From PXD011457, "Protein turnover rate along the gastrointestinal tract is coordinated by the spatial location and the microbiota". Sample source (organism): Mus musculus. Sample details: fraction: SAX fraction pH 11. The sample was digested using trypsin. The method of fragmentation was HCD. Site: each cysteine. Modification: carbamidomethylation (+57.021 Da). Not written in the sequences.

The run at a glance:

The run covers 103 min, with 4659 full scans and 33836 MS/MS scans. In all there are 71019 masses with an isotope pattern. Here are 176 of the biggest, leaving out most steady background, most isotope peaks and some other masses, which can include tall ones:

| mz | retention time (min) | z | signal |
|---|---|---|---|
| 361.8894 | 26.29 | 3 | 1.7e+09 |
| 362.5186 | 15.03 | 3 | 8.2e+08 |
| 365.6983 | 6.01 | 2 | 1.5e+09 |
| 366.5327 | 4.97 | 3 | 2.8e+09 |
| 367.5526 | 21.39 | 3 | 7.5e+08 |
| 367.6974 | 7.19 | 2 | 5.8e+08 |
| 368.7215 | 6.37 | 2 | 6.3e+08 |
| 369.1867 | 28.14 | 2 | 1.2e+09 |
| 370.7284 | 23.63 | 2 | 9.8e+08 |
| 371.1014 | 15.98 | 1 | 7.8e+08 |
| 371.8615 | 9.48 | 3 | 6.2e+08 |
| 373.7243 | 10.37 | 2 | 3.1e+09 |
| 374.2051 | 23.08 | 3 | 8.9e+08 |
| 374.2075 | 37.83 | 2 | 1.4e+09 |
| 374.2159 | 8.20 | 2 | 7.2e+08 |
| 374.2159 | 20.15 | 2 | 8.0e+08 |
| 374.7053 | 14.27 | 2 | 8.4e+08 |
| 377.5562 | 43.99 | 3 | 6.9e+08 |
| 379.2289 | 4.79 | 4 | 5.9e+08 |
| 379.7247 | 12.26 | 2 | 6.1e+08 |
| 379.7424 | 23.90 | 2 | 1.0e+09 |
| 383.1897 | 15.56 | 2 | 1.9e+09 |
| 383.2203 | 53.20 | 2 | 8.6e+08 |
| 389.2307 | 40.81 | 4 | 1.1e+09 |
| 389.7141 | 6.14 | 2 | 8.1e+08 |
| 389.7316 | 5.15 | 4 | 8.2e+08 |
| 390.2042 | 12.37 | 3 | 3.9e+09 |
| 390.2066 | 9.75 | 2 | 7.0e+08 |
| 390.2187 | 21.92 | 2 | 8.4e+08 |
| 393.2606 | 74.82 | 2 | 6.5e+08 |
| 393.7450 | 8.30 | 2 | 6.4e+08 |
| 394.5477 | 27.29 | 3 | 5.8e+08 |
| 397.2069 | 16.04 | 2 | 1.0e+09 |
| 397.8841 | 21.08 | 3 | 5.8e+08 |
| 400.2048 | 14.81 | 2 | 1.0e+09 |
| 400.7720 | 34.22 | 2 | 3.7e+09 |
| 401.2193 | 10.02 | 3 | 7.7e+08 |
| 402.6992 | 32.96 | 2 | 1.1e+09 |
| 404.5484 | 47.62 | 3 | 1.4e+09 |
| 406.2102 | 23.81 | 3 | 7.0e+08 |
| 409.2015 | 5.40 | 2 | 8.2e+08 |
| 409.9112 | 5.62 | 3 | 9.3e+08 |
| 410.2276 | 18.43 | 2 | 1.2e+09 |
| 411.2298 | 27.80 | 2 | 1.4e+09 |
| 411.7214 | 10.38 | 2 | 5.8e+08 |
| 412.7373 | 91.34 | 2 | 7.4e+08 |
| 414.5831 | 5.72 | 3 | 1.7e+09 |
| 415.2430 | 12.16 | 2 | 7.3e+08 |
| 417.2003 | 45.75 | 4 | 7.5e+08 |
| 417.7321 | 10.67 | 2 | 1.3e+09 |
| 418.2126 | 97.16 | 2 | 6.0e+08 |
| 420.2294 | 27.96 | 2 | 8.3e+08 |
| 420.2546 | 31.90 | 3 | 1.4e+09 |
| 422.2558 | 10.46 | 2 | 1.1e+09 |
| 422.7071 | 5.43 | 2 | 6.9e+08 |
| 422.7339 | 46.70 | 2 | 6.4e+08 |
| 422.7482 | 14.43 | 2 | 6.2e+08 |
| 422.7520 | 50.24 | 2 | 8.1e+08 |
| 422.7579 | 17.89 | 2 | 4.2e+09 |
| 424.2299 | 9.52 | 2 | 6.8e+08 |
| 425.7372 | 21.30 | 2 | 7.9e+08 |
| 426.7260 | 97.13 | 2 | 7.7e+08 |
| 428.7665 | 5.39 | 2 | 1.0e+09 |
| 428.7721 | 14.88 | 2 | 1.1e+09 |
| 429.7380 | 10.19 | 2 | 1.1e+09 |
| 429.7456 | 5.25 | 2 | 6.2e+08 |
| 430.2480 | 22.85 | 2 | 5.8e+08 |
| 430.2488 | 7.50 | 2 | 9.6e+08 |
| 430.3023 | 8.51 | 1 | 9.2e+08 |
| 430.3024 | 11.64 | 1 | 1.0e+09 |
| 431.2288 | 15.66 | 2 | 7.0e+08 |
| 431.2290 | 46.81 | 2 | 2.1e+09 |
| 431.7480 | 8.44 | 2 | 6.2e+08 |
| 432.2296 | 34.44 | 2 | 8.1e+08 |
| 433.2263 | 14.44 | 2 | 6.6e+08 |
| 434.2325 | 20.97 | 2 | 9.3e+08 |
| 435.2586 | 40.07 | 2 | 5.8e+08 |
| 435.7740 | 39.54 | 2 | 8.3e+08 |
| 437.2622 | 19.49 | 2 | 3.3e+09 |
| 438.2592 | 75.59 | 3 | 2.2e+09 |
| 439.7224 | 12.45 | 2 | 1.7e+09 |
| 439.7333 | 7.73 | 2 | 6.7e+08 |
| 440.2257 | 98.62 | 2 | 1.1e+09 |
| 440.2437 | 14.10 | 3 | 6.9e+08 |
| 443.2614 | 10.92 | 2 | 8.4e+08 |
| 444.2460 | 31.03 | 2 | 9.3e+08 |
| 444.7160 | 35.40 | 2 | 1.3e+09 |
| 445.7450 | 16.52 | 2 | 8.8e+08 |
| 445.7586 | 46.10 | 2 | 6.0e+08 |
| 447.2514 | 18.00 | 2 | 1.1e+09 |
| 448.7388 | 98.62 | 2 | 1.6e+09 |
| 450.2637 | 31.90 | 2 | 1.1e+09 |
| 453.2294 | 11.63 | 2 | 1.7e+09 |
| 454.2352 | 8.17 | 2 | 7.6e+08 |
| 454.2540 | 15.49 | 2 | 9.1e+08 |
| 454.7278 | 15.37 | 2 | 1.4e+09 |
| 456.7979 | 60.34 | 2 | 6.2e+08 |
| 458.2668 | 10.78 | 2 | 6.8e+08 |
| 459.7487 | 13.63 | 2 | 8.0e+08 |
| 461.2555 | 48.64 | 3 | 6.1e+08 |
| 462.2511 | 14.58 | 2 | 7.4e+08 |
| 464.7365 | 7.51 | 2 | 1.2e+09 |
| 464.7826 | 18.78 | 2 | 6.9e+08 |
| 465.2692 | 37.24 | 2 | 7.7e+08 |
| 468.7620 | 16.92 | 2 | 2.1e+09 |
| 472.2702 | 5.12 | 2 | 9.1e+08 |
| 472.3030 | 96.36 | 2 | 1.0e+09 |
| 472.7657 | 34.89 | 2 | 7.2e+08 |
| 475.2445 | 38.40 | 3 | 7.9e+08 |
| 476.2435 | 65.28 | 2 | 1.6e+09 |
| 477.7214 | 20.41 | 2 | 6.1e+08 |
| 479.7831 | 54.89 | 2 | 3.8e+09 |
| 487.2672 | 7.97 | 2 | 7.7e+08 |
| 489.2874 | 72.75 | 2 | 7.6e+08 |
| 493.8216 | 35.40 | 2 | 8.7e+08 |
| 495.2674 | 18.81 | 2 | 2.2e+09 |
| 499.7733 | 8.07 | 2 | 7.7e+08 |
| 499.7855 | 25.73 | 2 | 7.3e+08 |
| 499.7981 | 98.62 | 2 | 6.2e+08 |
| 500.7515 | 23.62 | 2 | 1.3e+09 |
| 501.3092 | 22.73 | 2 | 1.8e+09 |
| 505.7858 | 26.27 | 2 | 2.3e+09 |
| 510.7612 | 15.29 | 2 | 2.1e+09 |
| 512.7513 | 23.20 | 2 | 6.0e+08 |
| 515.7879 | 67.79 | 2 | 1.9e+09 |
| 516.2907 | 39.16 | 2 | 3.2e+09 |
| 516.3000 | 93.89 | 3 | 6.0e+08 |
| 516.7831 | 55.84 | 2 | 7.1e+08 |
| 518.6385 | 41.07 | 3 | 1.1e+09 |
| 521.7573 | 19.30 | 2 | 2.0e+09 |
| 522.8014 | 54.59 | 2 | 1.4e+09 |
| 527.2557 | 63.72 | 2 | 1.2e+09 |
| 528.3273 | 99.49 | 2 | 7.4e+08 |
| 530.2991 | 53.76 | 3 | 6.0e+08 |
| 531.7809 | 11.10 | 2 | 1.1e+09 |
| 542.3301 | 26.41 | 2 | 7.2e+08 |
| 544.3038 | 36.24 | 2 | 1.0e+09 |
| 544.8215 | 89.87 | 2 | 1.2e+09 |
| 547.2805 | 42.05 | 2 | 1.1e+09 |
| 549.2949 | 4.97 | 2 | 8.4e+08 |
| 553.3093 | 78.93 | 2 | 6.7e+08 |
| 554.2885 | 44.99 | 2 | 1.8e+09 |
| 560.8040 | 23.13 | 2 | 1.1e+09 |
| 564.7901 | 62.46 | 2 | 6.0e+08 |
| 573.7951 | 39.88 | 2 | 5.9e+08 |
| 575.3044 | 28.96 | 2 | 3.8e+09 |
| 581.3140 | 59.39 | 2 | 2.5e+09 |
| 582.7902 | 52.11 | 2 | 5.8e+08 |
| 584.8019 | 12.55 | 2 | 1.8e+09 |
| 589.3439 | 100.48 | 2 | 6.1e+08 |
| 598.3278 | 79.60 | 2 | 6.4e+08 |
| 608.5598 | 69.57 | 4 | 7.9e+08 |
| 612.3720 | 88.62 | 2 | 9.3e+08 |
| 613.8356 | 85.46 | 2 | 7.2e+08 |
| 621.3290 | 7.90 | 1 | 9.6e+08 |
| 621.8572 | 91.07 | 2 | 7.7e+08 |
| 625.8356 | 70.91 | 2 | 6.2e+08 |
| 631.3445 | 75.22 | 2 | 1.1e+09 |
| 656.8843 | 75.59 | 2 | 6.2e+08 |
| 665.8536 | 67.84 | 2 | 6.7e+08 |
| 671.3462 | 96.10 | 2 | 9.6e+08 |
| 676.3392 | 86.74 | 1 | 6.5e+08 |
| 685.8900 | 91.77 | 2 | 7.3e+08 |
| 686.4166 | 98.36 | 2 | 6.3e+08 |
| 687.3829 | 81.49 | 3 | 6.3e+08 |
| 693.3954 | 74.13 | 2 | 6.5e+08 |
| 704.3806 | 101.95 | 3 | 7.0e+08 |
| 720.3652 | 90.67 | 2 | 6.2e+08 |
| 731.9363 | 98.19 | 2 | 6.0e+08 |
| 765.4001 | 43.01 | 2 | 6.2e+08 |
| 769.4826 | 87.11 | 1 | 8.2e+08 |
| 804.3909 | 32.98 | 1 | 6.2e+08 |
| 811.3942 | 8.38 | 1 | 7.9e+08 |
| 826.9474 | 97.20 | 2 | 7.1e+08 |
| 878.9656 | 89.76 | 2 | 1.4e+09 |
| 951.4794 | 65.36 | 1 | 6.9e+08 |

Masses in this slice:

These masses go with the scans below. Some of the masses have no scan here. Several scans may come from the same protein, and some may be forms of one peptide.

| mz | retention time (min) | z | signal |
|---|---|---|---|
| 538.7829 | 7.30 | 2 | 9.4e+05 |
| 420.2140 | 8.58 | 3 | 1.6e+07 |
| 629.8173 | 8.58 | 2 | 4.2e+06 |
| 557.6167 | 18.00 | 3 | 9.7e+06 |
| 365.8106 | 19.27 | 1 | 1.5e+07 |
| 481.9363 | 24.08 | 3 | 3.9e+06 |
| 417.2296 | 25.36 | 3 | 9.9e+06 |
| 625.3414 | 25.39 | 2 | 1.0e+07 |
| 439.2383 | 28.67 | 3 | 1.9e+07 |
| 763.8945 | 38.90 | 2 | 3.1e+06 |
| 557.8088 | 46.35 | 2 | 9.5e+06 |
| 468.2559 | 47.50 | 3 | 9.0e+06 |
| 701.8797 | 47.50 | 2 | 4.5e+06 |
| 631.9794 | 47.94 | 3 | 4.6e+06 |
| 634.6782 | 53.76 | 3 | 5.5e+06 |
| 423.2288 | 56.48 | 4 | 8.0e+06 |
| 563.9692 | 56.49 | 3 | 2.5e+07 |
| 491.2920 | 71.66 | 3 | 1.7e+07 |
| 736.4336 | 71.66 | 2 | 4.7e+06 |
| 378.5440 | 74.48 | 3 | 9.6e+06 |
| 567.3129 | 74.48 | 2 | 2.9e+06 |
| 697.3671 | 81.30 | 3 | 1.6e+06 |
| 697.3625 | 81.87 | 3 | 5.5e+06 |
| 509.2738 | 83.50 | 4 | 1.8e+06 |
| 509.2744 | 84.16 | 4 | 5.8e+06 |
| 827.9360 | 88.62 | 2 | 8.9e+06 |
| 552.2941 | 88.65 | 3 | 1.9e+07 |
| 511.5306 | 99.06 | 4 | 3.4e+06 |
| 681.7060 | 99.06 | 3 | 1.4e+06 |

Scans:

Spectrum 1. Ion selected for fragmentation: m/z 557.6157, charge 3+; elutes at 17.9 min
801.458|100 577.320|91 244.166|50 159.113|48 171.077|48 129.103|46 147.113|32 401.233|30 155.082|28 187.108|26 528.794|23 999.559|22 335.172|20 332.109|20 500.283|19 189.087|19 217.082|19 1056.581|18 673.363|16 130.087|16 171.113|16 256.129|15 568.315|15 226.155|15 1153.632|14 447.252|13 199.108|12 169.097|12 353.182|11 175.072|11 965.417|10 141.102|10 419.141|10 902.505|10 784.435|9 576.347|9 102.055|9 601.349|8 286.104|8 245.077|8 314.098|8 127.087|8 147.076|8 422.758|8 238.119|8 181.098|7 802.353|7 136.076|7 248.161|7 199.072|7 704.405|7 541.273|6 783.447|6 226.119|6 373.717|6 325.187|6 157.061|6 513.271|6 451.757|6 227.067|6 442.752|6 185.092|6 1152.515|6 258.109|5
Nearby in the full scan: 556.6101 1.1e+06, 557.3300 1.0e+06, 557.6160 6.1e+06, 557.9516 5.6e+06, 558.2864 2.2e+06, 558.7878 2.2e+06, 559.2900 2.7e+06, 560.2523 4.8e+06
Top hit: VSSEDPGPTPQTRATK, 99%
Source protein: Sickle tail protein (Skt, A2AQ25)
Peak annotations: 801.46 -> y7, 577.32 -> y11++, 159.11 -> a2, 129.10 -> y1-H2O, 147.11 -> y1, 401.23 -> y7++, 155.08 -> PG internal, 187.11 -> b2, 528.79 -> y10++, 999.56 -> y9, 332.11 -> SED internal, 500.28 -> y9++, 189.09 -> SE-CO internal, 217.08 -> SE internal, 1056.58 -> y10, 130.09 -> y1-NH3, 171.11 -> PT-CO internal, 256.13 -> b3-H2O, 568.32 -> y11-H2O++, 1153.63 -> y11, 199.11 -> PT internal, 169.10 -> b2-H2O, 353.18 -> PGPT internal, 175.07 -> SS internal, 419.14 -> SSED internal, 902.51 -> y8, 784.44 -> y7-NH3, 576.35 -> y5, 102.06 -> imm. E, 245.08 -> ED internal, 314.10 -> SED-H2O internal, 127.09 -> PG-CO internal, 147.08 -> SS-CO internal, 181.10 -> PT-H2O internal, 248.16 -> y2, 199.07 -> SE-H2O internal, 704.41 -> y6, 783.45 -> y7-H2O, 226.12 -> PQ internal, 157.06 -> SS-H2O internal, 451.76 -> y8++, 227.07 -> ED-H2O internal, 442.75 -> y8-H2O++

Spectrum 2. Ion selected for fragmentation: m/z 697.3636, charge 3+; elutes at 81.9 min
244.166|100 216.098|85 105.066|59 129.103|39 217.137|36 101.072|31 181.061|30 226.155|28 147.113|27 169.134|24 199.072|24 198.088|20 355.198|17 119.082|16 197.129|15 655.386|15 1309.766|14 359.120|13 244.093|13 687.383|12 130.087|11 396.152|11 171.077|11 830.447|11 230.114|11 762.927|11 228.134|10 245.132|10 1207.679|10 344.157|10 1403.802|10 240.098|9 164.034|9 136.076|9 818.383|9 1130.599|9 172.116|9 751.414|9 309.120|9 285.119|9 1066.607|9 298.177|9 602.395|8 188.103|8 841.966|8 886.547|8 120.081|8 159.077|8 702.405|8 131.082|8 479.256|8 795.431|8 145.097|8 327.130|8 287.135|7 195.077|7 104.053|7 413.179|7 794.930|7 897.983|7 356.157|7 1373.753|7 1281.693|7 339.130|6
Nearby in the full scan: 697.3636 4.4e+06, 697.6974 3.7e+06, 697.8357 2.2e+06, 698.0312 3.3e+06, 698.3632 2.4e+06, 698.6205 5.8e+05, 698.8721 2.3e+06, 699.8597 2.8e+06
Top hit: TQDQDVPVTGYGQVVLRSK, 90%
Source protein: Sickle tail protein (Skt, A2AQ25)
Peak annotations: 129.10 -> y1-H2O, 101.07 -> imm. Q, 147.11 -> y1, 130.09 -> y1-NH3, 230.11 -> b2, 1207.68 -> y11, 1403.80 -> y13, 136.08 -> imm. Y, 602.40 -> y5, 886.55 -> y8, 702.41 -> y13++, 327.13 -> b3-H2O

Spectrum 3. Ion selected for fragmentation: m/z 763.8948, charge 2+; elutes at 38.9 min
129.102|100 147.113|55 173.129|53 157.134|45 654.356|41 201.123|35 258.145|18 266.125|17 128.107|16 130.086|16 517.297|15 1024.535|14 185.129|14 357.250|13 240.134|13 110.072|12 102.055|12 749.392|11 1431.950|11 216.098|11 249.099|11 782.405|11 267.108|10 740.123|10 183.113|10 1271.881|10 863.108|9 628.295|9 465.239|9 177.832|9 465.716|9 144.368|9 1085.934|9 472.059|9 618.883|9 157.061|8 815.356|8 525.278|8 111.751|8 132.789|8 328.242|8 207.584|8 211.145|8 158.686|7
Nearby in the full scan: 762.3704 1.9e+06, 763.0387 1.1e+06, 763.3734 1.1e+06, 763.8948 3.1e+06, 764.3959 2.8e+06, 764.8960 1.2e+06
Top hit: VTNSTELQHQLEK, 95%
Source protein: Early endosome antigen 1 (Eea1, Q8BL66)
Peak annotations: 129.10 -> y1-H2O, 147.11 -> y1, 173.13 -> a2, 654.36 -> y5, 201.12 -> b2, 258.15 -> y2-H2O, 130.09 -> y1-NH3, 517.30 -> y4, 1024.54 -> y8, 110.07 -> imm. H, 102.06 -> imm. E, 782.41 -> y6, 183.11 -> b2-H2O

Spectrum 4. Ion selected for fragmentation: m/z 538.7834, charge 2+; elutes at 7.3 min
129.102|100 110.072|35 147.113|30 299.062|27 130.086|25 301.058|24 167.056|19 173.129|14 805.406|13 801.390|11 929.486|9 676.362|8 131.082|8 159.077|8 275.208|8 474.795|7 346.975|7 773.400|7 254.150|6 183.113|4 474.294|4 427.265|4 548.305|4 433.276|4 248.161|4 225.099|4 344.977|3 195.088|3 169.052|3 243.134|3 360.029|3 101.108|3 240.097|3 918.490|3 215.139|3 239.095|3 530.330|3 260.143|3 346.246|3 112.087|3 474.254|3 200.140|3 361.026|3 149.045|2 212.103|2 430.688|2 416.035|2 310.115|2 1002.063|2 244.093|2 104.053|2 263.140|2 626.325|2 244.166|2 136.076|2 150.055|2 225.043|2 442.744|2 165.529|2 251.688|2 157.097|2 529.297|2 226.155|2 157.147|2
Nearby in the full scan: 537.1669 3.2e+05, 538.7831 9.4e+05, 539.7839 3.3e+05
Top hit: ASLEQDSAKK, 99%
Source protein: Early endosome antigen 1 (Eea1, Q8BL66)
Peak annotations: 129.10 -> y1-H2O, 147.11 -> y1, 130.09 -> y1-NH3, 805.41 -> y7, 676.36 -> y6, 131.08 -> a2, 159.08 -> b2, 275.21 -> y2, 254.15 -> b3-H2O, 548.31 -> y5, 433.28 -> y4, 101.11 -> imm. K, 918.49 -> y8, 346.25 -> y3, 244.17 -> a3

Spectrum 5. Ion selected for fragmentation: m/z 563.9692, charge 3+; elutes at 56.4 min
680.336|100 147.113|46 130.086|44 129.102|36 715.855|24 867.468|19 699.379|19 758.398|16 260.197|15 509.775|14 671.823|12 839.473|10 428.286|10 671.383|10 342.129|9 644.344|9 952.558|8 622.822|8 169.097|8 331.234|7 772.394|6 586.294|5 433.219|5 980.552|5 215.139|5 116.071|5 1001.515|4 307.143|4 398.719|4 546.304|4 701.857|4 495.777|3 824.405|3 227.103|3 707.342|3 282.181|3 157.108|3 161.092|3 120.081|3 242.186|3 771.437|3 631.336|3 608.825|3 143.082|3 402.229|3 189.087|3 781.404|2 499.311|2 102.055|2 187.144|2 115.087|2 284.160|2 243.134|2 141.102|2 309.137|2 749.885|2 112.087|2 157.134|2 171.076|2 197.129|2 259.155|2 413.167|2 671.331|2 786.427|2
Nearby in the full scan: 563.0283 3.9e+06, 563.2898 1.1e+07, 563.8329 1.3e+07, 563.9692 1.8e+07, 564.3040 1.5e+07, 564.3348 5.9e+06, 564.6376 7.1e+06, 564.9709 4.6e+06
Top hit: RFEITRSQPEDALK, 99%
Source protein: Sickle tail protein (Skt, A2AQ25)
Peak annotations: 680.34 -> b11++, 147.11 -> y1, 130.09 -> y1-NH3, 129.10 -> y1-H2O, 715.86 -> b12++, 758.40 -> y13-H2O++, 260.20 -> y2, 509.78 -> b8++, 671.82 -> b11-NH3++, 342.13 -> PED internal, 622.82 -> b10++, 331.23 -> y3, 772.39 -> b13++, 433.22 -> b3, 215.14 -> IT internal, 1001.52 -> b8-NH3, 546.30 -> b4, 227.10 -> PE internal, 707.34 -> b12-NH3++, 120.08 -> imm. F, 242.19 -> y2-H2O, 402.23 -> b6++, 102.06 -> imm. E, 187.14 -> IT-CO internal, 243.13 -> EI internal, 112.09 -> imm. R-NH3, 197.13 -> IT-H2O internal, 413.17 -> PEDA internal, 671.33 -> b11-H2O++, 786.43 -> b6-NH3
Likely co-fragmented peptide: ERGGVSLPALK, charge 2, m/z 563.83; its peaks: 428.29 -> y4, 586.29 -> b6, 699.38 -> b7, 867.47 -> b9, 980.55 -> b10

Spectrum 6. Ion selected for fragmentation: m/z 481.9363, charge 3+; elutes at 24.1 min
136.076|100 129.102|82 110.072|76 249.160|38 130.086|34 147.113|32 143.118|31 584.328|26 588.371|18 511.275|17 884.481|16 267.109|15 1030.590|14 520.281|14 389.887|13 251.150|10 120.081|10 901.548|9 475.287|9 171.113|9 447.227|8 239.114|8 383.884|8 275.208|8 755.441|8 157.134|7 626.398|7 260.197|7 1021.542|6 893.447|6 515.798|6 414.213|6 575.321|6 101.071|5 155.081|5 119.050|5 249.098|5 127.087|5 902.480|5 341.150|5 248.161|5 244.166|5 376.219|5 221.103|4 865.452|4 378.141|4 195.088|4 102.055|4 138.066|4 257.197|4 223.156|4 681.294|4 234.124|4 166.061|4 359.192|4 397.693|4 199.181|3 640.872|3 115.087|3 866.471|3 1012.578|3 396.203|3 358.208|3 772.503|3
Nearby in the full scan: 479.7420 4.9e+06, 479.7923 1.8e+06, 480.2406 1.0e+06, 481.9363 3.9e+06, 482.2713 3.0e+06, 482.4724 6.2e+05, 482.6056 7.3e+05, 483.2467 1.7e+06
Top hit: YLHEEERIVKK, 99%
Source protein: Sickle tail protein (Skt, A2AQ25)
Peak annotations: 136.08 -> imm. Y, 129.10 -> y1-H2O, 110.07 -> imm. H, 249.16 -> a2, 130.09 -> y1-NH3, 147.11 -> y1, 584.33 -> y9++, 267.11 -> HE internal, 1030.59 -> y8, 389.89 -> y9+++, 251.15 -> LH internal, 901.55 -> y7, 239.11 -> HE-CO internal, 275.21 -> y2, 515.80 -> y8++, 414.21 -> b3, 575.32 -> y9-H2O++, 249.10 -> HE-H2O internal, 102.06 -> imm. E, 257.20 -> y2-H2O, 223.16 -> LH-CO internal, 640.87 -> y10++, 1012.58 -> y8-H2O, 396.20 -> b3-H2O, 772.50 -> y6

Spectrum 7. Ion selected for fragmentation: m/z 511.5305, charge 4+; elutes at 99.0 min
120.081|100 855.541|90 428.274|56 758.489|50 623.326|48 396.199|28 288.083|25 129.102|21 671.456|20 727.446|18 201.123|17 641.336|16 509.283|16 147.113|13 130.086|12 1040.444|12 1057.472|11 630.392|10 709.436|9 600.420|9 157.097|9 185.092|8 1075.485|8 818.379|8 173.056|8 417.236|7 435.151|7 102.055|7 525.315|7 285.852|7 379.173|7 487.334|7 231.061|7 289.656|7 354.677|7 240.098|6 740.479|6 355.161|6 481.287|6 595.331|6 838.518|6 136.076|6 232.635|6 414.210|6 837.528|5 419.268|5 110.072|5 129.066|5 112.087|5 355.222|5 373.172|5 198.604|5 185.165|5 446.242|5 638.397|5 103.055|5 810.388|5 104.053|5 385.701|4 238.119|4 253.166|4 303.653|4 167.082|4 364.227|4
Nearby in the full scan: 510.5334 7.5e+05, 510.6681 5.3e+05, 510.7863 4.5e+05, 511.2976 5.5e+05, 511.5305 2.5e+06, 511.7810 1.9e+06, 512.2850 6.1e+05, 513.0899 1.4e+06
Top hit: EQRLNFGDDIPSALRIAK, 99%
Source protein: E3 ubiquitin-protein ligase CHIP (Stub1, Q9WUD1)
Peak annotations: 120.08 -> imm. F, 855.54 -> y8, 428.27 -> y8++, 758.49 -> y7, 623.33 -> b5-H2O, 396.20 -> b3-H2O, 288.08 -> GDD internal, 129.10 -> y1-H2O, 671.46 -> y6, 201.12 -> y2-NH3, 641.34 -> b5, 509.28 -> b4-H2O, 147.11 -> y1, 130.09 -> y1-NH3, 1057.47 -> b9-H2O, 600.42 -> y5, 157.10 -> PS-CO internal, 185.09 -> PS internal, 1075.49 -> b9, 173.06 -> GD internal, 435.15 -> FGDD internal, 102.06 -> a1, 525.32 -> PSALR internal, 285.85 -> y8+++, 487.33 -> y4, 231.06 -> DD internal, 240.10 -> b2-H2O, 740.48 -> y7-H2O, 838.52 -> y8-NH3, 414.21 -> b3, 837.53 -> y8-H2O, 419.27 -> y8-H2O++, 112.09 -> imm. R-NH3, 198.60 -> b3-H2O++, 638.40 -> PSALRI internal, 385.70 -> b6-H2O++, 167.08 -> PS-H2O internal

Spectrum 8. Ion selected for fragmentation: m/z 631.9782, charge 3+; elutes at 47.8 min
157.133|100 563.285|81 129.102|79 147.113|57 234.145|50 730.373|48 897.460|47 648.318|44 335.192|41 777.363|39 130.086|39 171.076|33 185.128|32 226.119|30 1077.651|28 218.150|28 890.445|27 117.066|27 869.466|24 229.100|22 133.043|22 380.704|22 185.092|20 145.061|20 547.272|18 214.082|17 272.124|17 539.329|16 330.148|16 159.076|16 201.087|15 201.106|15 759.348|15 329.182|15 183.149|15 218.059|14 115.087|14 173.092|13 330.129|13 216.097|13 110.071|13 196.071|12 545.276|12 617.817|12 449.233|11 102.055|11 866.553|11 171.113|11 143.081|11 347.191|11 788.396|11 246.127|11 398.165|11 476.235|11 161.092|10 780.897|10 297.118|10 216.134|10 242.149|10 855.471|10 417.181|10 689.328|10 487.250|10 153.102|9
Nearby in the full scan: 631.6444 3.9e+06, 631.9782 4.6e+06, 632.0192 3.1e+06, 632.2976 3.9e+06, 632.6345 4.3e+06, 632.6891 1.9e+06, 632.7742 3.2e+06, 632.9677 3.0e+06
Top hit: GSSTTPQTSRMPVPMTSK picked at isotope +1, 99%
Source protein: Sickle tail protein (Skt, A2AQ25)
Peak annotations: 563.29 -> y5, 129.10 -> y1-H2O, 147.11 -> y1, 234.15 -> y2, 730.37 -> y13++, 335.19 -> y3, 130.09 -> y1-NH3, 890.45 -> y8, 117.07 -> a2, 145.06 -> b2, 214.08 -> b3-H2O, 330.15 -> PMT internal, 545.28 -> y5-H2O, 617.82 -> y11++, 780.90 -> y14++, 216.13 -> y2-H2O, 417.18 -> PMTS internal

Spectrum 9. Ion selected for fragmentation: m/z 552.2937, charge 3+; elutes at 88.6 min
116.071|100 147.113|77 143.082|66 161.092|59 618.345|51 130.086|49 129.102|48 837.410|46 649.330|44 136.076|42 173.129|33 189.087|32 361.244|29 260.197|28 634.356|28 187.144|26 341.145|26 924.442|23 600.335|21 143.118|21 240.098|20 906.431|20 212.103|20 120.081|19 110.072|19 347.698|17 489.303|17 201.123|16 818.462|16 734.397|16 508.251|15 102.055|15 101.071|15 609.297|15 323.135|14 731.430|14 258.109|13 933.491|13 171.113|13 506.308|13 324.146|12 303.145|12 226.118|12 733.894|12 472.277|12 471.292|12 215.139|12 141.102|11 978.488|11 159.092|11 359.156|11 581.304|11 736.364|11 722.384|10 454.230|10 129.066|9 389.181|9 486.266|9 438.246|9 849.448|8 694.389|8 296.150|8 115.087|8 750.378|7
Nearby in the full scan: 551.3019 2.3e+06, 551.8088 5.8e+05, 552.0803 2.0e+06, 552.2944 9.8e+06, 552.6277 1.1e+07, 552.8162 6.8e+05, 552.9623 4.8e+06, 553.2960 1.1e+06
Top hit: STYRTLDSLEQTIK, 99%
Source protein: Sickle tail protein (Skt, A2AQ25)
Peak annotations: 147.11 -> y1, 161.09 -> a2, 618.35 -> y5, 130.09 -> y1-NH3, 129.10 -> y1-H2O, 837.41 -> b7, 136.08 -> imm. Y, 173.13 -> SL-CO internal, 189.09 -> b2, 361.24 -> y3, 260.20 -> y2, 187.14 -> TL-CO internal, 341.15 -> EQT-H2O internal, 924.44 -> b8, 600.34 -> y5-H2O, 240.10 -> EQ-H2O internal, 906.43 -> b8-H2O, 489.30 -> y4, 201.12 -> SL internal, 818.46 -> y7, 734.40 -> y12++ isotope, 508.25 -> b4, 102.06 -> imm. E, 101.07 -> imm. Q, 609.30 -> b5, 731.43 -> y6, 258.11 -> EQ internal, 933.49 -> y8, 733.89 -> y12++, 472.28 -> y4-NH3, 471.29 -> y4-H2O, 215.14 -> TL internal, 359.16 -> EQT internal, 581.30 -> a5, 722.38 -> b6, 486.27 -> RTLD internal, 694.39 -> a6, 296.15 -> b5-H2O++

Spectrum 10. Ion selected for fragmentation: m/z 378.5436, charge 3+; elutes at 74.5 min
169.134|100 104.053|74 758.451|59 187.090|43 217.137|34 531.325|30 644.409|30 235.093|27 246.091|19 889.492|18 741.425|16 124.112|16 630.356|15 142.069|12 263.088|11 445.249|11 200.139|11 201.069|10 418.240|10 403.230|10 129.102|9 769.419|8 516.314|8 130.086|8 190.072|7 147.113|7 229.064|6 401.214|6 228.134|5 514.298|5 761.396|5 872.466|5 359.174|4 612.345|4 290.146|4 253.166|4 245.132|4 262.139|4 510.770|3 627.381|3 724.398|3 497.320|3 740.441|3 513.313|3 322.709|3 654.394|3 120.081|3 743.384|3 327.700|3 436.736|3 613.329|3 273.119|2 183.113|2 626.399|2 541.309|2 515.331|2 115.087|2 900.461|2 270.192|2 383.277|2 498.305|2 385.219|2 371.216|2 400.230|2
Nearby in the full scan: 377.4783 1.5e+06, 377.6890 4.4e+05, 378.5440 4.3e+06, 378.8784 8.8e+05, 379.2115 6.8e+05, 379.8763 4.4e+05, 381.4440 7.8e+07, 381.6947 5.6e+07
Top hit: LMMNLLRDK, 99%
Source protein: Calcium-binding protein 39 (Cab39, Q06138) (or a close relative)
Peak annotations: 104.05 -> imm. M, 758.45 -> y6, 217.14 -> a2, 531.33 -> y4, 644.41 -> y5, 235.09 -> MM-CO internal, 246.09 -> MN internal, 889.49 -> y7, 741.43 -> y6-NH3, 263.09 -> MM internal, 445.25 -> y7++, 200.14 -> NL-CO internal, 418.24 -> y3, 129.10 -> y1-H2O, 130.09 -> y1-NH3, 147.11 -> y1, 401.21 -> y3-NH3, 228.13 -> NL internal, 514.30 -> y4-NH3, 872.47 -> y7-NH3, 359.17 -> MNL internal, 245.13 -> b2, 262.14 -> y2, 510.77 -> y8++, 627.38 -> y5-NH3, 497.32 -> NLLR internal, 740.44 -> y6-H2O, 513.31 -> y4-H2O, 322.71 -> y5++, 436.74 -> y7-NH3++, 626.40 -> y5-H2O, 270.19 -> LR internal, 383.28 -> LLR internal, 498.31 -> LLRD internal, 385.22 -> LRD internal, 371.22 -> y6-NH3++, 400.23 -> y3-H2O

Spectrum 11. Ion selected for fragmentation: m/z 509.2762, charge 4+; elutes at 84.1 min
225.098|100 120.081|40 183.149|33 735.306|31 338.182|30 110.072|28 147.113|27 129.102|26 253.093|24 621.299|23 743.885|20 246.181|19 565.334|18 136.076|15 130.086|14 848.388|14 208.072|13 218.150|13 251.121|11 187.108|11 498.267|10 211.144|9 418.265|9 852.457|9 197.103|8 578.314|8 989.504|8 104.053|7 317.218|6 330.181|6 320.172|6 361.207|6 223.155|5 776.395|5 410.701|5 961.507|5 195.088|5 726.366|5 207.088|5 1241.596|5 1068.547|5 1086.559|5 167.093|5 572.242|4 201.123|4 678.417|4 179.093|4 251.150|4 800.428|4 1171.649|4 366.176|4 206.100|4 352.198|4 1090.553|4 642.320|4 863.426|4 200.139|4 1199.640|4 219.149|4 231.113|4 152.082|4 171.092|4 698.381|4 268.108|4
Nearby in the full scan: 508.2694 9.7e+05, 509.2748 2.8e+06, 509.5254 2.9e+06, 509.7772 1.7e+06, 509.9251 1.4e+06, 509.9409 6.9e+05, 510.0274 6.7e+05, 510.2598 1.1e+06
Top hit: SHIPLPTRSAEFSIHDVK, 99%
Source protein: Sickle tail protein (Skt, A2AQ25)
Peak annotations: 225.10 -> b2, 120.08 -> imm. F, 183.15 -> IP-CO internal, 338.18 -> b3, 110.07 -> imm. H, 147.11 -> y1, 129.10 -> y1-H2O, 253.09 -> HD internal, 743.89 -> y13++, 246.18 -> y2, 130.09 -> y1-NH3, 498.27 -> y4, 211.14 -> IP internal, 197.10 -> a2, 320.17 -> b3-H2O, 361.21 -> y3, 223.16 -> HI-CO internal, 207.09 -> b2-H2O, 201.12 -> SI internal, 251.15 -> HI internal, 800.43 -> y14++, 366.18 -> IHD internal, 642.32 -> PTRSAE internal, 698.38 -> y6

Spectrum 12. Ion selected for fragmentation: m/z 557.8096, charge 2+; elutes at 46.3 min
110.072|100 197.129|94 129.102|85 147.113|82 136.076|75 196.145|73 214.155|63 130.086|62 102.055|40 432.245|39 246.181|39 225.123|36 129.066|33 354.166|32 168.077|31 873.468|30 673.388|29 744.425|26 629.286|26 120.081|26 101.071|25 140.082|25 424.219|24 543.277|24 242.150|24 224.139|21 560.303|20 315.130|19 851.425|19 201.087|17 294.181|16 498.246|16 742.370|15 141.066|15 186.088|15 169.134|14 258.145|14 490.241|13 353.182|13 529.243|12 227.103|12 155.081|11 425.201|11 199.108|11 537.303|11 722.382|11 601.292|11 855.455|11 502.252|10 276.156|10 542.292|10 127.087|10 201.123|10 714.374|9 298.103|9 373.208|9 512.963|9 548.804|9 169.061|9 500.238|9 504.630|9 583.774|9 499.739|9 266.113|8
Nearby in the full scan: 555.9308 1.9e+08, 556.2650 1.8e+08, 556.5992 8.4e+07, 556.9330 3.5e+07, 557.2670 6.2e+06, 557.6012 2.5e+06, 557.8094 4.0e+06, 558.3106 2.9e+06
Top hit: QIEALQGEVK, 99%
Source protein: Early endosome antigen 1 (Eea1, Q8BL66)
Peak annotations: 129.10 -> y1-H2O, 147.11 -> y1, 214.16 -> a2, 130.09 -> y1-NH3, 102.06 -> imm. E, 432.25 -> y4, 246.18 -> y2, 225.12 -> b2-NH3, 354.17 -> b3-NH3, 873.47 -> y8, 673.39 -> y6, 744.43 -> y7, 101.07 -> a1, 424.22 -> b4-H2O, 543.28 -> y5-NH3, 242.15 -> b2, 224.14 -> b2-H2O, 560.30 -> y5, 315.13 -> QGE internal, 851.43 -> b8-H2O, 201.09 -> EA internal, 186.09 -> QG internal, 353.18 -> b3-H2O, 425.20 -> b4-NH3, 537.30 -> b5-H2O, 722.38 -> b7-H2O, 855.46 -> y8-H2O, 542.29 -> y5-H2O, 548.80 -> precursor-H2O++

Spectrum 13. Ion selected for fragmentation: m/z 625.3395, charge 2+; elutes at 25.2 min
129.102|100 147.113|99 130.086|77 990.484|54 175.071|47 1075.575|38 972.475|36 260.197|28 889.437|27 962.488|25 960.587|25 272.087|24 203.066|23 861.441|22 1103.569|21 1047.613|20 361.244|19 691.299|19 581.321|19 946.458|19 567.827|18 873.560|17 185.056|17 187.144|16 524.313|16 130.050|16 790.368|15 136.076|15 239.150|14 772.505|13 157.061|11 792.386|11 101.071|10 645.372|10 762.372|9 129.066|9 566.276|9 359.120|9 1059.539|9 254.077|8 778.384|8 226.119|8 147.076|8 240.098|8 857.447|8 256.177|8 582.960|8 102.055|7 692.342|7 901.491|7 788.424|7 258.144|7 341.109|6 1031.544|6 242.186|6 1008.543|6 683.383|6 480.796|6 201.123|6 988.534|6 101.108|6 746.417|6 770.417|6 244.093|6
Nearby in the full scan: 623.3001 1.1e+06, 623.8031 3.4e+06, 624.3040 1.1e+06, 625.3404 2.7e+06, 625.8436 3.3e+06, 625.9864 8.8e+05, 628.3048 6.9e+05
Top hit: DSSSTGRVVTLK, 99%
Source protein: Sickle tail protein (Skt, A2AQ25)
Peak annotations: 129.10 -> y1-H2O, 147.11 -> y1, 130.09 -> y1-NH3, 990.48 -> b10, 175.07 -> a2, 1075.58 -> a11, 972.48 -> b10-H2O, 260.20 -> y2, 889.44 -> b9, 962.49 -> a10, 960.59 -> y9, 272.09 -> b3-H2O, 203.07 -> b2, 861.44 -> a9, 1103.57 -> b11, 1047.61 -> y10, 361.24 -> y3, 691.30 -> b7, 567.83 -> y11++, 185.06 -> b2-H2O, 524.31 -> y10++, 790.37 -> b8, 772.51 -> y7, 762.37 -> a8, 359.12 -> b4-H2O, 256.18 -> RV internal, 242.19 -> y2-H2O, 480.80 -> y9++, 201.12 -> VT internal, 101.11 -> imm. K

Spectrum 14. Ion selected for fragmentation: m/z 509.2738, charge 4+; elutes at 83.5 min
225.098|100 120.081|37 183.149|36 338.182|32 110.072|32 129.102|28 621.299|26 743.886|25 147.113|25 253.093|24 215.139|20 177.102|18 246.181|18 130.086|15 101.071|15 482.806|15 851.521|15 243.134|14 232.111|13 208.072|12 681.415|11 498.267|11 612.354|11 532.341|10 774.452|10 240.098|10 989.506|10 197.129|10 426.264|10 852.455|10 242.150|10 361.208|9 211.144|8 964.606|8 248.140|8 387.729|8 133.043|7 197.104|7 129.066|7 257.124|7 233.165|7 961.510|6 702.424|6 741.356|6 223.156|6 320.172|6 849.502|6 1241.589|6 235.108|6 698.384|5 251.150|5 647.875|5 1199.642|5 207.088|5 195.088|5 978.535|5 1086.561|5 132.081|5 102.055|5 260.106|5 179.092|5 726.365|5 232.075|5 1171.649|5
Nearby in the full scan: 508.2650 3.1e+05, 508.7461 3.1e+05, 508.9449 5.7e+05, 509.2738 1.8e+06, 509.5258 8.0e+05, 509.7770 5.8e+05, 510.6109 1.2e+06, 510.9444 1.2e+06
The same precursor as scan 11. The peaks in common include scan 11's b2, b3, y1, y2, y3, y4, y6 and y13++.
Top hit: SHIPLPTRSAEFSIHDVK, 90%
Source protein: Sickle tail protein (Skt, A2AQ25)
Peak annotations: 225.10 -> b2, 120.08 -> imm. F, 338.18 -> b3, 110.07 -> imm. H, 129.10 -> y1-H2O, 743.89 -> y13++, 147.11 -> y1, 246.18 -> y2, 130.09 -> y1-NH3, 498.27 -> y4, 361.21 -> y3, 197.10 -> a2, 320.17 -> b3-H2O, 698.38 -> y6, 207.09 -> b2-H2O, 102.06 -> imm. E

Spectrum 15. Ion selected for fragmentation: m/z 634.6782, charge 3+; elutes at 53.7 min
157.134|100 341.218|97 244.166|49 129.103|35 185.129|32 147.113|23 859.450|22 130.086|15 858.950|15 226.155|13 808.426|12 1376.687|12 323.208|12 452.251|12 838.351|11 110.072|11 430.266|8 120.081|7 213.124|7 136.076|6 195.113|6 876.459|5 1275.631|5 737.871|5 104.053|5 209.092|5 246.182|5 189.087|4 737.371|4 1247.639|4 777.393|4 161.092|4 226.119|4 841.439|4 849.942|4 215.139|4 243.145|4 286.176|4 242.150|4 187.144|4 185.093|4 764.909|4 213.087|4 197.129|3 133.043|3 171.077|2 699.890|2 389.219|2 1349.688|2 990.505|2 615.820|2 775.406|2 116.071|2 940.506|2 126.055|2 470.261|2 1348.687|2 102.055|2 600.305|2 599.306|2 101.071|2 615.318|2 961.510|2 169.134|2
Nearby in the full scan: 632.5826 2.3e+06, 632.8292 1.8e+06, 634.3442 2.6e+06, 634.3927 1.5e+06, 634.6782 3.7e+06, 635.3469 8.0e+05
Top hit: ALTSMSRTLVNKEEPPK picked at isotope +1, 99%
Source protein: Polymerase delta-interacting protein 3 (Poldip3, Q8BG81)
Peak annotations: 157.13 -> a2, 341.22 -> y3, 244.17 -> y2, 129.10 -> y1-H2O, 185.13 -> b2, 147.11 -> y1, 859.45 -> y15++ isotope, 130.09 -> y1-NH3, 858.95 -> y15++, 226.16 -> y2-H2O, 808.43 -> y14++, 323.21 -> y3-H2O, 452.25 -> y4-H2O, 195.11 -> PP internal, 104.05 -> imm. M, 189.09 -> TS internal, 161.09 -> TS-CO internal, 841.44 -> y7, 849.94 -> y15-H2O++, 215.14 -> LT internal, 243.15 -> NK internal, 286.18 -> b3, 187.14 -> LT-CO internal, 764.91 -> y13++, 197.13 -> LT-H2O internal, 171.08 -> TS-H2O internal, 940.51 -> y8, 470.26 -> y4, 102.06 -> imm. E, 600.31 -> y5 isotope, 599.31 -> y5, 961.51 -> b9

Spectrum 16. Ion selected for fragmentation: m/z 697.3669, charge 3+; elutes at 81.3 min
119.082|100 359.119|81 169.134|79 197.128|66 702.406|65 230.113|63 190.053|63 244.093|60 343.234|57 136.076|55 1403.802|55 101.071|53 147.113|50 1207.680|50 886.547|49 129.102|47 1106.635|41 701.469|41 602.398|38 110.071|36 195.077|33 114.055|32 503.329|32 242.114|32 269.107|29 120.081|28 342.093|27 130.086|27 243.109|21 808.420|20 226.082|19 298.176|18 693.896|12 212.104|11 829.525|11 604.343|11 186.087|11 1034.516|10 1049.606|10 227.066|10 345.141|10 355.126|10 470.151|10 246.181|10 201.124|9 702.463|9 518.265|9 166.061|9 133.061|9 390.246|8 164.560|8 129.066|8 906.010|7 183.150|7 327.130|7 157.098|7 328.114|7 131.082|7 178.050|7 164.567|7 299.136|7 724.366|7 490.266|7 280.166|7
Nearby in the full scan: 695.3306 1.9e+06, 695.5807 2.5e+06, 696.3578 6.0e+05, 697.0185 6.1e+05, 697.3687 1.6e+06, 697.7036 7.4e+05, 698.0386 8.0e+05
Same precursor as scan 2. Shared peaks include that scan's b2, y1, y5, y8, y11, y13 and y13++.
Top hit: TQDQDVPVTGYGQVVLRSK, 99%
Source protein: Sickle tail protein (Skt, A2AQ25)
Peak annotations: 359.12 -> DQD internal, 702.41 -> y13++, 230.11 -> b2, 136.08 -> imm. Y, 1403.80 -> y13, 101.07 -> imm. Q, 147.11 -> y1, 1207.68 -> y11, 886.55 -> y8, 129.10 -> y1-H2O, 1106.64 -> y10, 701.47 -> y6, 602.40 -> y5, 503.33 -> y4, 130.09 -> y1-NH3, 298.18 -> PVT internal, 693.90 -> y13-NH3++, 212.10 -> b2-H2O, 829.53 -> y7, 604.34 -> y11++, 1049.61 -> y9, 345.14 -> b3, 518.27 -> PVTGY internal, 390.25 -> y3, 327.13 -> b3-H2O, 328.11 -> b3-NH3, 280.17 -> PVT-H2O internal

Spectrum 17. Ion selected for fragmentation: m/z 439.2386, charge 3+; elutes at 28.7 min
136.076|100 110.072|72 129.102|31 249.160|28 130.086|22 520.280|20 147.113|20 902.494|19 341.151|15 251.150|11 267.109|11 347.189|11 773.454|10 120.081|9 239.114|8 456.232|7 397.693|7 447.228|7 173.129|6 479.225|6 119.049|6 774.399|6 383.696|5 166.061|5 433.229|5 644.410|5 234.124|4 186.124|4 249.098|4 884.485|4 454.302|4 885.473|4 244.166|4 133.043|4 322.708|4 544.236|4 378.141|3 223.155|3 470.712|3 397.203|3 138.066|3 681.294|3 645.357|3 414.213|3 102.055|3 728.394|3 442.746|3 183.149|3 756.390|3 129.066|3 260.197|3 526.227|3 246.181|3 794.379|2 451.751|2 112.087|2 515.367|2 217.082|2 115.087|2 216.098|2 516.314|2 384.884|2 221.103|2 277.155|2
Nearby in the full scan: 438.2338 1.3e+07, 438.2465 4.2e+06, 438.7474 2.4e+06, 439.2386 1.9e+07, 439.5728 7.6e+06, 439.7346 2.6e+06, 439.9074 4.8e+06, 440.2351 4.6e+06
Relative to scan 6, the neutral mass is about 128.09 Da lighter. Recurring here: that scan's b3 and y1. Moved by the same mass, divided by the ion's charge: scan 6's y6 to 644.41 (y5 here), y7 to 773.45 (y6 here), y8 to 902.49 (y7 here), y8++ to 451.75 (y7++ here), y9++ to 520.28 (y8++ here).
Top hit: YLHEEERIVK, 99%
Source protein: Sickle tail protein (Skt, A2AQ25)
Peak annotations: 136.08 -> imm. Y, 110.07 -> imm. H, 129.10 -> y1-H2O, 249.16 -> a2, 130.09 -> y1-NH3, 520.28 -> y8++, 147.11 -> y1, 902.49 -> y7, 251.15 -> LH internal, 267.11 -> HE internal, 347.19 -> y8+++, 773.45 -> y6, 239.11 -> HE-CO internal, 479.23 -> b7++, 644.41 -> y5, 249.10 -> HE-H2O internal, 884.49 -> y7-H2O, 885.47 -> y7-NH3, 322.71 -> y5++, 544.24 -> EEER internal, 223.16 -> LH-CO internal, 470.71 -> b7-NH3++, 414.21 -> b3, 102.06 -> imm. E, 442.75 -> y7-H2O++, 246.18 -> y2, 451.75 -> y7++, 112.09 -> imm. R-NH3, 515.37 -> y4, 384.88 -> y9+++, 277.16 -> b2

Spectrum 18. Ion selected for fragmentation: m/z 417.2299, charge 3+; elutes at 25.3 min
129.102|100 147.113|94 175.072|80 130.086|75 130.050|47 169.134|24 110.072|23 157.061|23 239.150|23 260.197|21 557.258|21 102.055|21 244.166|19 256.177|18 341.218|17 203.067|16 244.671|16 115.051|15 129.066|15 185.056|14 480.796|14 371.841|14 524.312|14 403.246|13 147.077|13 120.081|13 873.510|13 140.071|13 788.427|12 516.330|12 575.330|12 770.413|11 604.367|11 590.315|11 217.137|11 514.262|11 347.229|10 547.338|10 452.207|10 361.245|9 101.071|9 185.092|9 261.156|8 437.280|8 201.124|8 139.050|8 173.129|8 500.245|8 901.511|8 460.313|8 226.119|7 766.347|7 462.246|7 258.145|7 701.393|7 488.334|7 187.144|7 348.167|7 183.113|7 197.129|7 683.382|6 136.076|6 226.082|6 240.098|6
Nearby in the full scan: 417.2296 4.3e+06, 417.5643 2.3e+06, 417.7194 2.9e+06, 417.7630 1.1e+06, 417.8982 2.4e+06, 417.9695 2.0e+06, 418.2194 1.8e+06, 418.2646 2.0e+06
The same neutral mass as scan 13, at another charge and at about the same time. The peaks in common include that scan's b2, y1, y2, y3, y9++ and y10++.
Top hit: DSSSTGRVVTLK, 99%
Source protein: Sickle tail protein (Skt, A2AQ25)
Peak annotations: 129.10 -> y1-H2O, 147.11 -> y1, 175.07 -> a2, 130.09 -> y1-NH3, 260.20 -> y2, 203.07 -> b2, 185.06 -> b2-H2O, 480.80 -> y9++, 524.31 -> y10++, 361.25 -> y3, 437.28 -> y8++, 460.31 -> y4

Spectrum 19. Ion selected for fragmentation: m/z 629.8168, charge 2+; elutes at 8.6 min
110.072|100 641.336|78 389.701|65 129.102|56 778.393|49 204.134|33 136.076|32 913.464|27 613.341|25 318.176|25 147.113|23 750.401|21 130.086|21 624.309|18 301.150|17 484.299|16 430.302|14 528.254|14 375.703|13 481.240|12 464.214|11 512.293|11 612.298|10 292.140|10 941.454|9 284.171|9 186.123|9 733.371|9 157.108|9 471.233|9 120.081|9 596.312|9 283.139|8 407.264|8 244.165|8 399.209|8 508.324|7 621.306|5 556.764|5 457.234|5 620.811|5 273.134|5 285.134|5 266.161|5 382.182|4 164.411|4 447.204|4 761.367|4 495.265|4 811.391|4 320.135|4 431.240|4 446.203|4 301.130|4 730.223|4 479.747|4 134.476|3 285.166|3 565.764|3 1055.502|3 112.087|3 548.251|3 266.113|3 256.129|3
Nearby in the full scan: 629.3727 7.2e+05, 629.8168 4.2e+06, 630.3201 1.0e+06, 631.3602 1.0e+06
Top hit: RQNLEHYNGK, 99%
Source protein: Sickle tail protein (Skt, A2AQ25)
Peak annotations: 110.07 -> imm. H, 641.34 -> b5, 389.70 -> b6++, 129.10 -> y1-H2O, 778.39 -> b6, 204.13 -> y2, 136.08 -> imm. Y, 913.46 -> a7, 613.34 -> a5, 318.18 -> y3, 147.11 -> y1, 750.40 -> a6, 130.09 -> y1-NH3, 624.31 -> b5-NH3, 301.15 -> y3-NH3, 484.30 -> a4, 528.25 -> b8++, 481.24 -> y4, 464.21 -> y4-NH3, 512.29 -> b4, 941.45 -> b7, 186.12 -> y2-H2O, 471.23 -> b7++, 399.21 -> b3, 621.31 -> precursor-NH3++, 556.76 -> b9++, 620.81 -> precursor-H2O++, 273.13 -> HY-CO internal, 382.18 -> b3-NH3, 761.37 -> b6-NH3, 495.27 -> b4-NH3, 301.13 -> HY internal, 285.17 -> b2, 1055.50 -> b8, 112.09 -> imm. R-NH3, 548.25 -> b9-NH3++

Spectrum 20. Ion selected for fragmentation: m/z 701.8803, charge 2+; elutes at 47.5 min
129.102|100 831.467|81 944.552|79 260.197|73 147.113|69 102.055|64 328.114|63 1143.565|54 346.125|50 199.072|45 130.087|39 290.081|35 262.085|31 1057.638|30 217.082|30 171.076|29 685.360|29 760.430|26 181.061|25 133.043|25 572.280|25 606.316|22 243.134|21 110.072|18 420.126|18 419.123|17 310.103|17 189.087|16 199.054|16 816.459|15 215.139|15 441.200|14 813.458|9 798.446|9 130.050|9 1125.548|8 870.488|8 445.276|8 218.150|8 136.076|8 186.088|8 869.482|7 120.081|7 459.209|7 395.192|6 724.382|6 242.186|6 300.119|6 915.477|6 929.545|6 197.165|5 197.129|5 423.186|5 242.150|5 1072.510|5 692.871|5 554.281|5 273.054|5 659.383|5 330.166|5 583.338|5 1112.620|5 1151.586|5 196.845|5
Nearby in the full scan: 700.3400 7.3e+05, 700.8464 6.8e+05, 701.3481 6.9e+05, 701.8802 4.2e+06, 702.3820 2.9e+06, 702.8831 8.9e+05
Top hit: ESELLATRQDLK, 99%
Source protein: Early endosome antigen 1 (Eea1, Q8BL66)
Peak annotations: 129.10 -> y1-H2O, 831.47 -> y7, 944.55 -> y8, 260.20 -> y2, 147.11 -> y1, 102.06 -> a1, 328.11 -> b3-H2O, 1143.57 -> b10, 346.13 -> b3, 199.07 -> b2-H2O, 130.09 -> y1-NH3, 1057.64 -> y9, 217.08 -> b2, 760.43 -> y6, 572.28 -> b10++, 243.13 -> EL internal, 189.09 -> a2, 215.14 -> EL-CO internal, 441.20 -> b4-H2O, 813.46 -> y7-H2O, 1125.55 -> b10-H2O, 459.21 -> b4, 242.19 -> y2-H2O, 692.87 -> precursor-H2O++, 554.28 -> b5-H2O, 659.38 -> y5, 330.17 -> SEL internal

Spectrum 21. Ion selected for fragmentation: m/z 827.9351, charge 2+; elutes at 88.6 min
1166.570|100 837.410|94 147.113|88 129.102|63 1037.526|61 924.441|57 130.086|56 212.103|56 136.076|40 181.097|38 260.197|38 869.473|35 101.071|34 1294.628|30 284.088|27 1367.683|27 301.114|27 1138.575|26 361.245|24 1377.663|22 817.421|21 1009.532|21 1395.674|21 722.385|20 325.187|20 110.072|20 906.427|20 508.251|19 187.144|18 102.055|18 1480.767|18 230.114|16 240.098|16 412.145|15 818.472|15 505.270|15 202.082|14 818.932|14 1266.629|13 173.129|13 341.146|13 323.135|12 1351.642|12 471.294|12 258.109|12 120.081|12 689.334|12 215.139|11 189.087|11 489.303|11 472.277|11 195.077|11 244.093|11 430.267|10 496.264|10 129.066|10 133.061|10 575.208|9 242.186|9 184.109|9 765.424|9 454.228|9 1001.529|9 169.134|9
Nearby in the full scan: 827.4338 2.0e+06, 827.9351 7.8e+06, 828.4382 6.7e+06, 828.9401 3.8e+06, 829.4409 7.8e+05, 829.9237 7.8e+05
Same neutral mass as scan 9, at another charge and at about the same time. Recurring here: scan 9's b4, b6, b7, b8, y1, y2, y3 and y4.
Top hit: STYRTLDSLEQTIK, 99%
Source protein: Sickle tail protein (Skt, A2AQ25)
Peak annotations: 1166.57 -> b10, 837.41 -> b7, 147.11 -> y1, 129.10 -> y1-H2O, 1037.53 -> b9, 924.44 -> b8, 130.09 -> y1-NH3, 212.10 -> QT-H2O internal, 136.08 -> imm. Y, 260.20 -> y2, 101.07 -> imm. Q, 1294.63 -> b11, 1367.68 -> a12, 1138.58 -> a10, 361.25 -> y3, 1377.66 -> b12-H2O, 1009.53 -> a9, 1395.67 -> b12, 722.39 -> b6, 906.43 -> b8-H2O, 508.25 -> b4, 187.14 -> TL-CO internal, 102.06 -> imm. E, 230.11 -> QT internal, 240.10 -> EQ-H2O internal, 818.93 -> precursor-H2O++, 1266.63 -> a11, 471.29 -> y4-H2O, 258.11 -> EQ internal, 689.33 -> b12-H2O++, 215.14 -> TL internal, 189.09 -> b2, 489.30 -> y4, 472.28 -> y4-NH3, 242.19 -> y2-H2O

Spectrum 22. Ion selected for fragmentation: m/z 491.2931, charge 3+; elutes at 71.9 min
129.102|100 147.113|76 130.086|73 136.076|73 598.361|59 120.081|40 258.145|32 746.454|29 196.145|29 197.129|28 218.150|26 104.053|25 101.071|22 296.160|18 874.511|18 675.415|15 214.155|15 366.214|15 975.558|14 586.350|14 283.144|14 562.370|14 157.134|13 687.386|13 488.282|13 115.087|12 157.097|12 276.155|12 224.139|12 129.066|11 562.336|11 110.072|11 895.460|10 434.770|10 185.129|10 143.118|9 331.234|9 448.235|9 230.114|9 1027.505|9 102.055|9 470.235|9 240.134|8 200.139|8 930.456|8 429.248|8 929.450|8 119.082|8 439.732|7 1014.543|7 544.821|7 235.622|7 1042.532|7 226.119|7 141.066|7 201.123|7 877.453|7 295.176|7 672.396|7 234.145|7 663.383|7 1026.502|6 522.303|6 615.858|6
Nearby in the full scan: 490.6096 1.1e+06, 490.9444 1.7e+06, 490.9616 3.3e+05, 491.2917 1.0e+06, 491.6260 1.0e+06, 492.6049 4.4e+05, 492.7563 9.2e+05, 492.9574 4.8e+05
Top hit: QLAALTQAIRTGTK, 99%
Source protein: Sickle tail protein (Skt, A2AQ25)
Peak annotations: 129.10 -> y1-H2O, 147.11 -> y1, 130.09 -> y1-NH3, 598.36 -> b6, 746.45 -> y7, 101.07 -> a1, 296.16 -> b3-NH3, 874.51 -> y8, 675.42 -> y6, 214.16 -> a2, 366.21 -> b4-H2O, 975.56 -> y9, 488.28 -> y9++, 224.14 -> b2-H2O, 562.34 -> y5, 429.25 -> y8-NH3++, 544.82 -> y10++, 295.18 -> b3-H2O, 672.40 -> y13++, 663.38 -> b13++, 615.86 -> y12++

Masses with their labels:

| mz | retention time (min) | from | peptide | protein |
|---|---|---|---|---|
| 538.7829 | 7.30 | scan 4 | ASLEQDSAKK | Eea1 |
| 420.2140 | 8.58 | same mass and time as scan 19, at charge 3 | RQNLEHYNGK | Skt |
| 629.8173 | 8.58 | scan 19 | RQNLEHYNGK | Skt |
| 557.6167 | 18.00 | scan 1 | VSSEDPGPTPQTRATK | Skt |
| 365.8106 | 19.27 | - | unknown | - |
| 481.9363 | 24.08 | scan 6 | YLHEEERIVKK | Skt |
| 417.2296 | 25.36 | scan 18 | DSSSTGRVVTLK | Skt |
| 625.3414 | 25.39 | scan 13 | DSSSTGRVVTLK | Skt |
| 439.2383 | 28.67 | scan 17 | YLHEEERIVK | Skt |
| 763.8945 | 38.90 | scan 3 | VTNSTELQHQLEK | Eea1 |
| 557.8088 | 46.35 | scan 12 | QIEALQGEVK | Eea1 |
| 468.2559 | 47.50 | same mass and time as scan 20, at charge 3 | ESELLATRQDLK | Eea1 |
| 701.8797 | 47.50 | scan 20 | ESELLATRQDLK | Eea1 |
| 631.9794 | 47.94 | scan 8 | GSSTTPQTSRMPVPMTSK picked at isotope +1 | Skt |
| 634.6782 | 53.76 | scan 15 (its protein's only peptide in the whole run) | ALTSMSRTLVNKEEPPK picked at isotope +1 | Poldip3 (rests on one peptide) |
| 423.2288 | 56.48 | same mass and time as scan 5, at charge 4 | RFEITRSQPEDALK | Skt |
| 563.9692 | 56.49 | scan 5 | RFEITRSQPEDALK | Skt |
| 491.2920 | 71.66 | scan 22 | QLAALTQAIRTGTK | Skt |
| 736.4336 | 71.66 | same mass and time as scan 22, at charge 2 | QLAALTQAIRTGTK | Skt |
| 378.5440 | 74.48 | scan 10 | LMMNLLRDK | Cab39 (or a close relative) |
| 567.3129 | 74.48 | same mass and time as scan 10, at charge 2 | LMMNLLRDK | Cab39 (or a close relative) |
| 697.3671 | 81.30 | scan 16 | TQDQDVPVTGYGQVVLRSK | Skt |
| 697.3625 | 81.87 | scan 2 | TQDQDVPVTGYGQVVLRSK | Skt |
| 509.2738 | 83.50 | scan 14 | SHIPLPTRSAEFSIHDVK | Skt |
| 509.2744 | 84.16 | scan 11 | SHIPLPTRSAEFSIHDVK | Skt |
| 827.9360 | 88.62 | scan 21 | STYRTLDSLEQTIK | Skt |
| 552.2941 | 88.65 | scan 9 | STYRTLDSLEQTIK | Skt |
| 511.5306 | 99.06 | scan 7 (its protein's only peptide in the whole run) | EQRLNFGDDIPSALRIAK | Stub1 (rests on one peptide) |
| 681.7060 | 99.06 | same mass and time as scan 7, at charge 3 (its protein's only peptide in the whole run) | EQRLNFGDDIPSALRIAK | Stub1 (rests on one peptide) |

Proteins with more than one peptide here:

- Scans 1, 2, 5, 6, 8, 9, 11, 13, 14, 16, 17, 18, 19, 21 and 22: 11 peptides of Sickle tail protein (Skt, A2AQ25). These scans cover residues 714-724, 738-749, 981-990, 1085-1100, 1322-1358, 1583-1596, 1624-1637, 1663-1676 and 1740-1757 of its 1946 residues.
- Scans 3, 4, 12 and 20: 4 peptides of Early endosome antigen 1 (Eea1, Q8BL66). These scans cover residues 473-485, 974-983, 1039-1050 and 1085-1094 of its 1411 residues.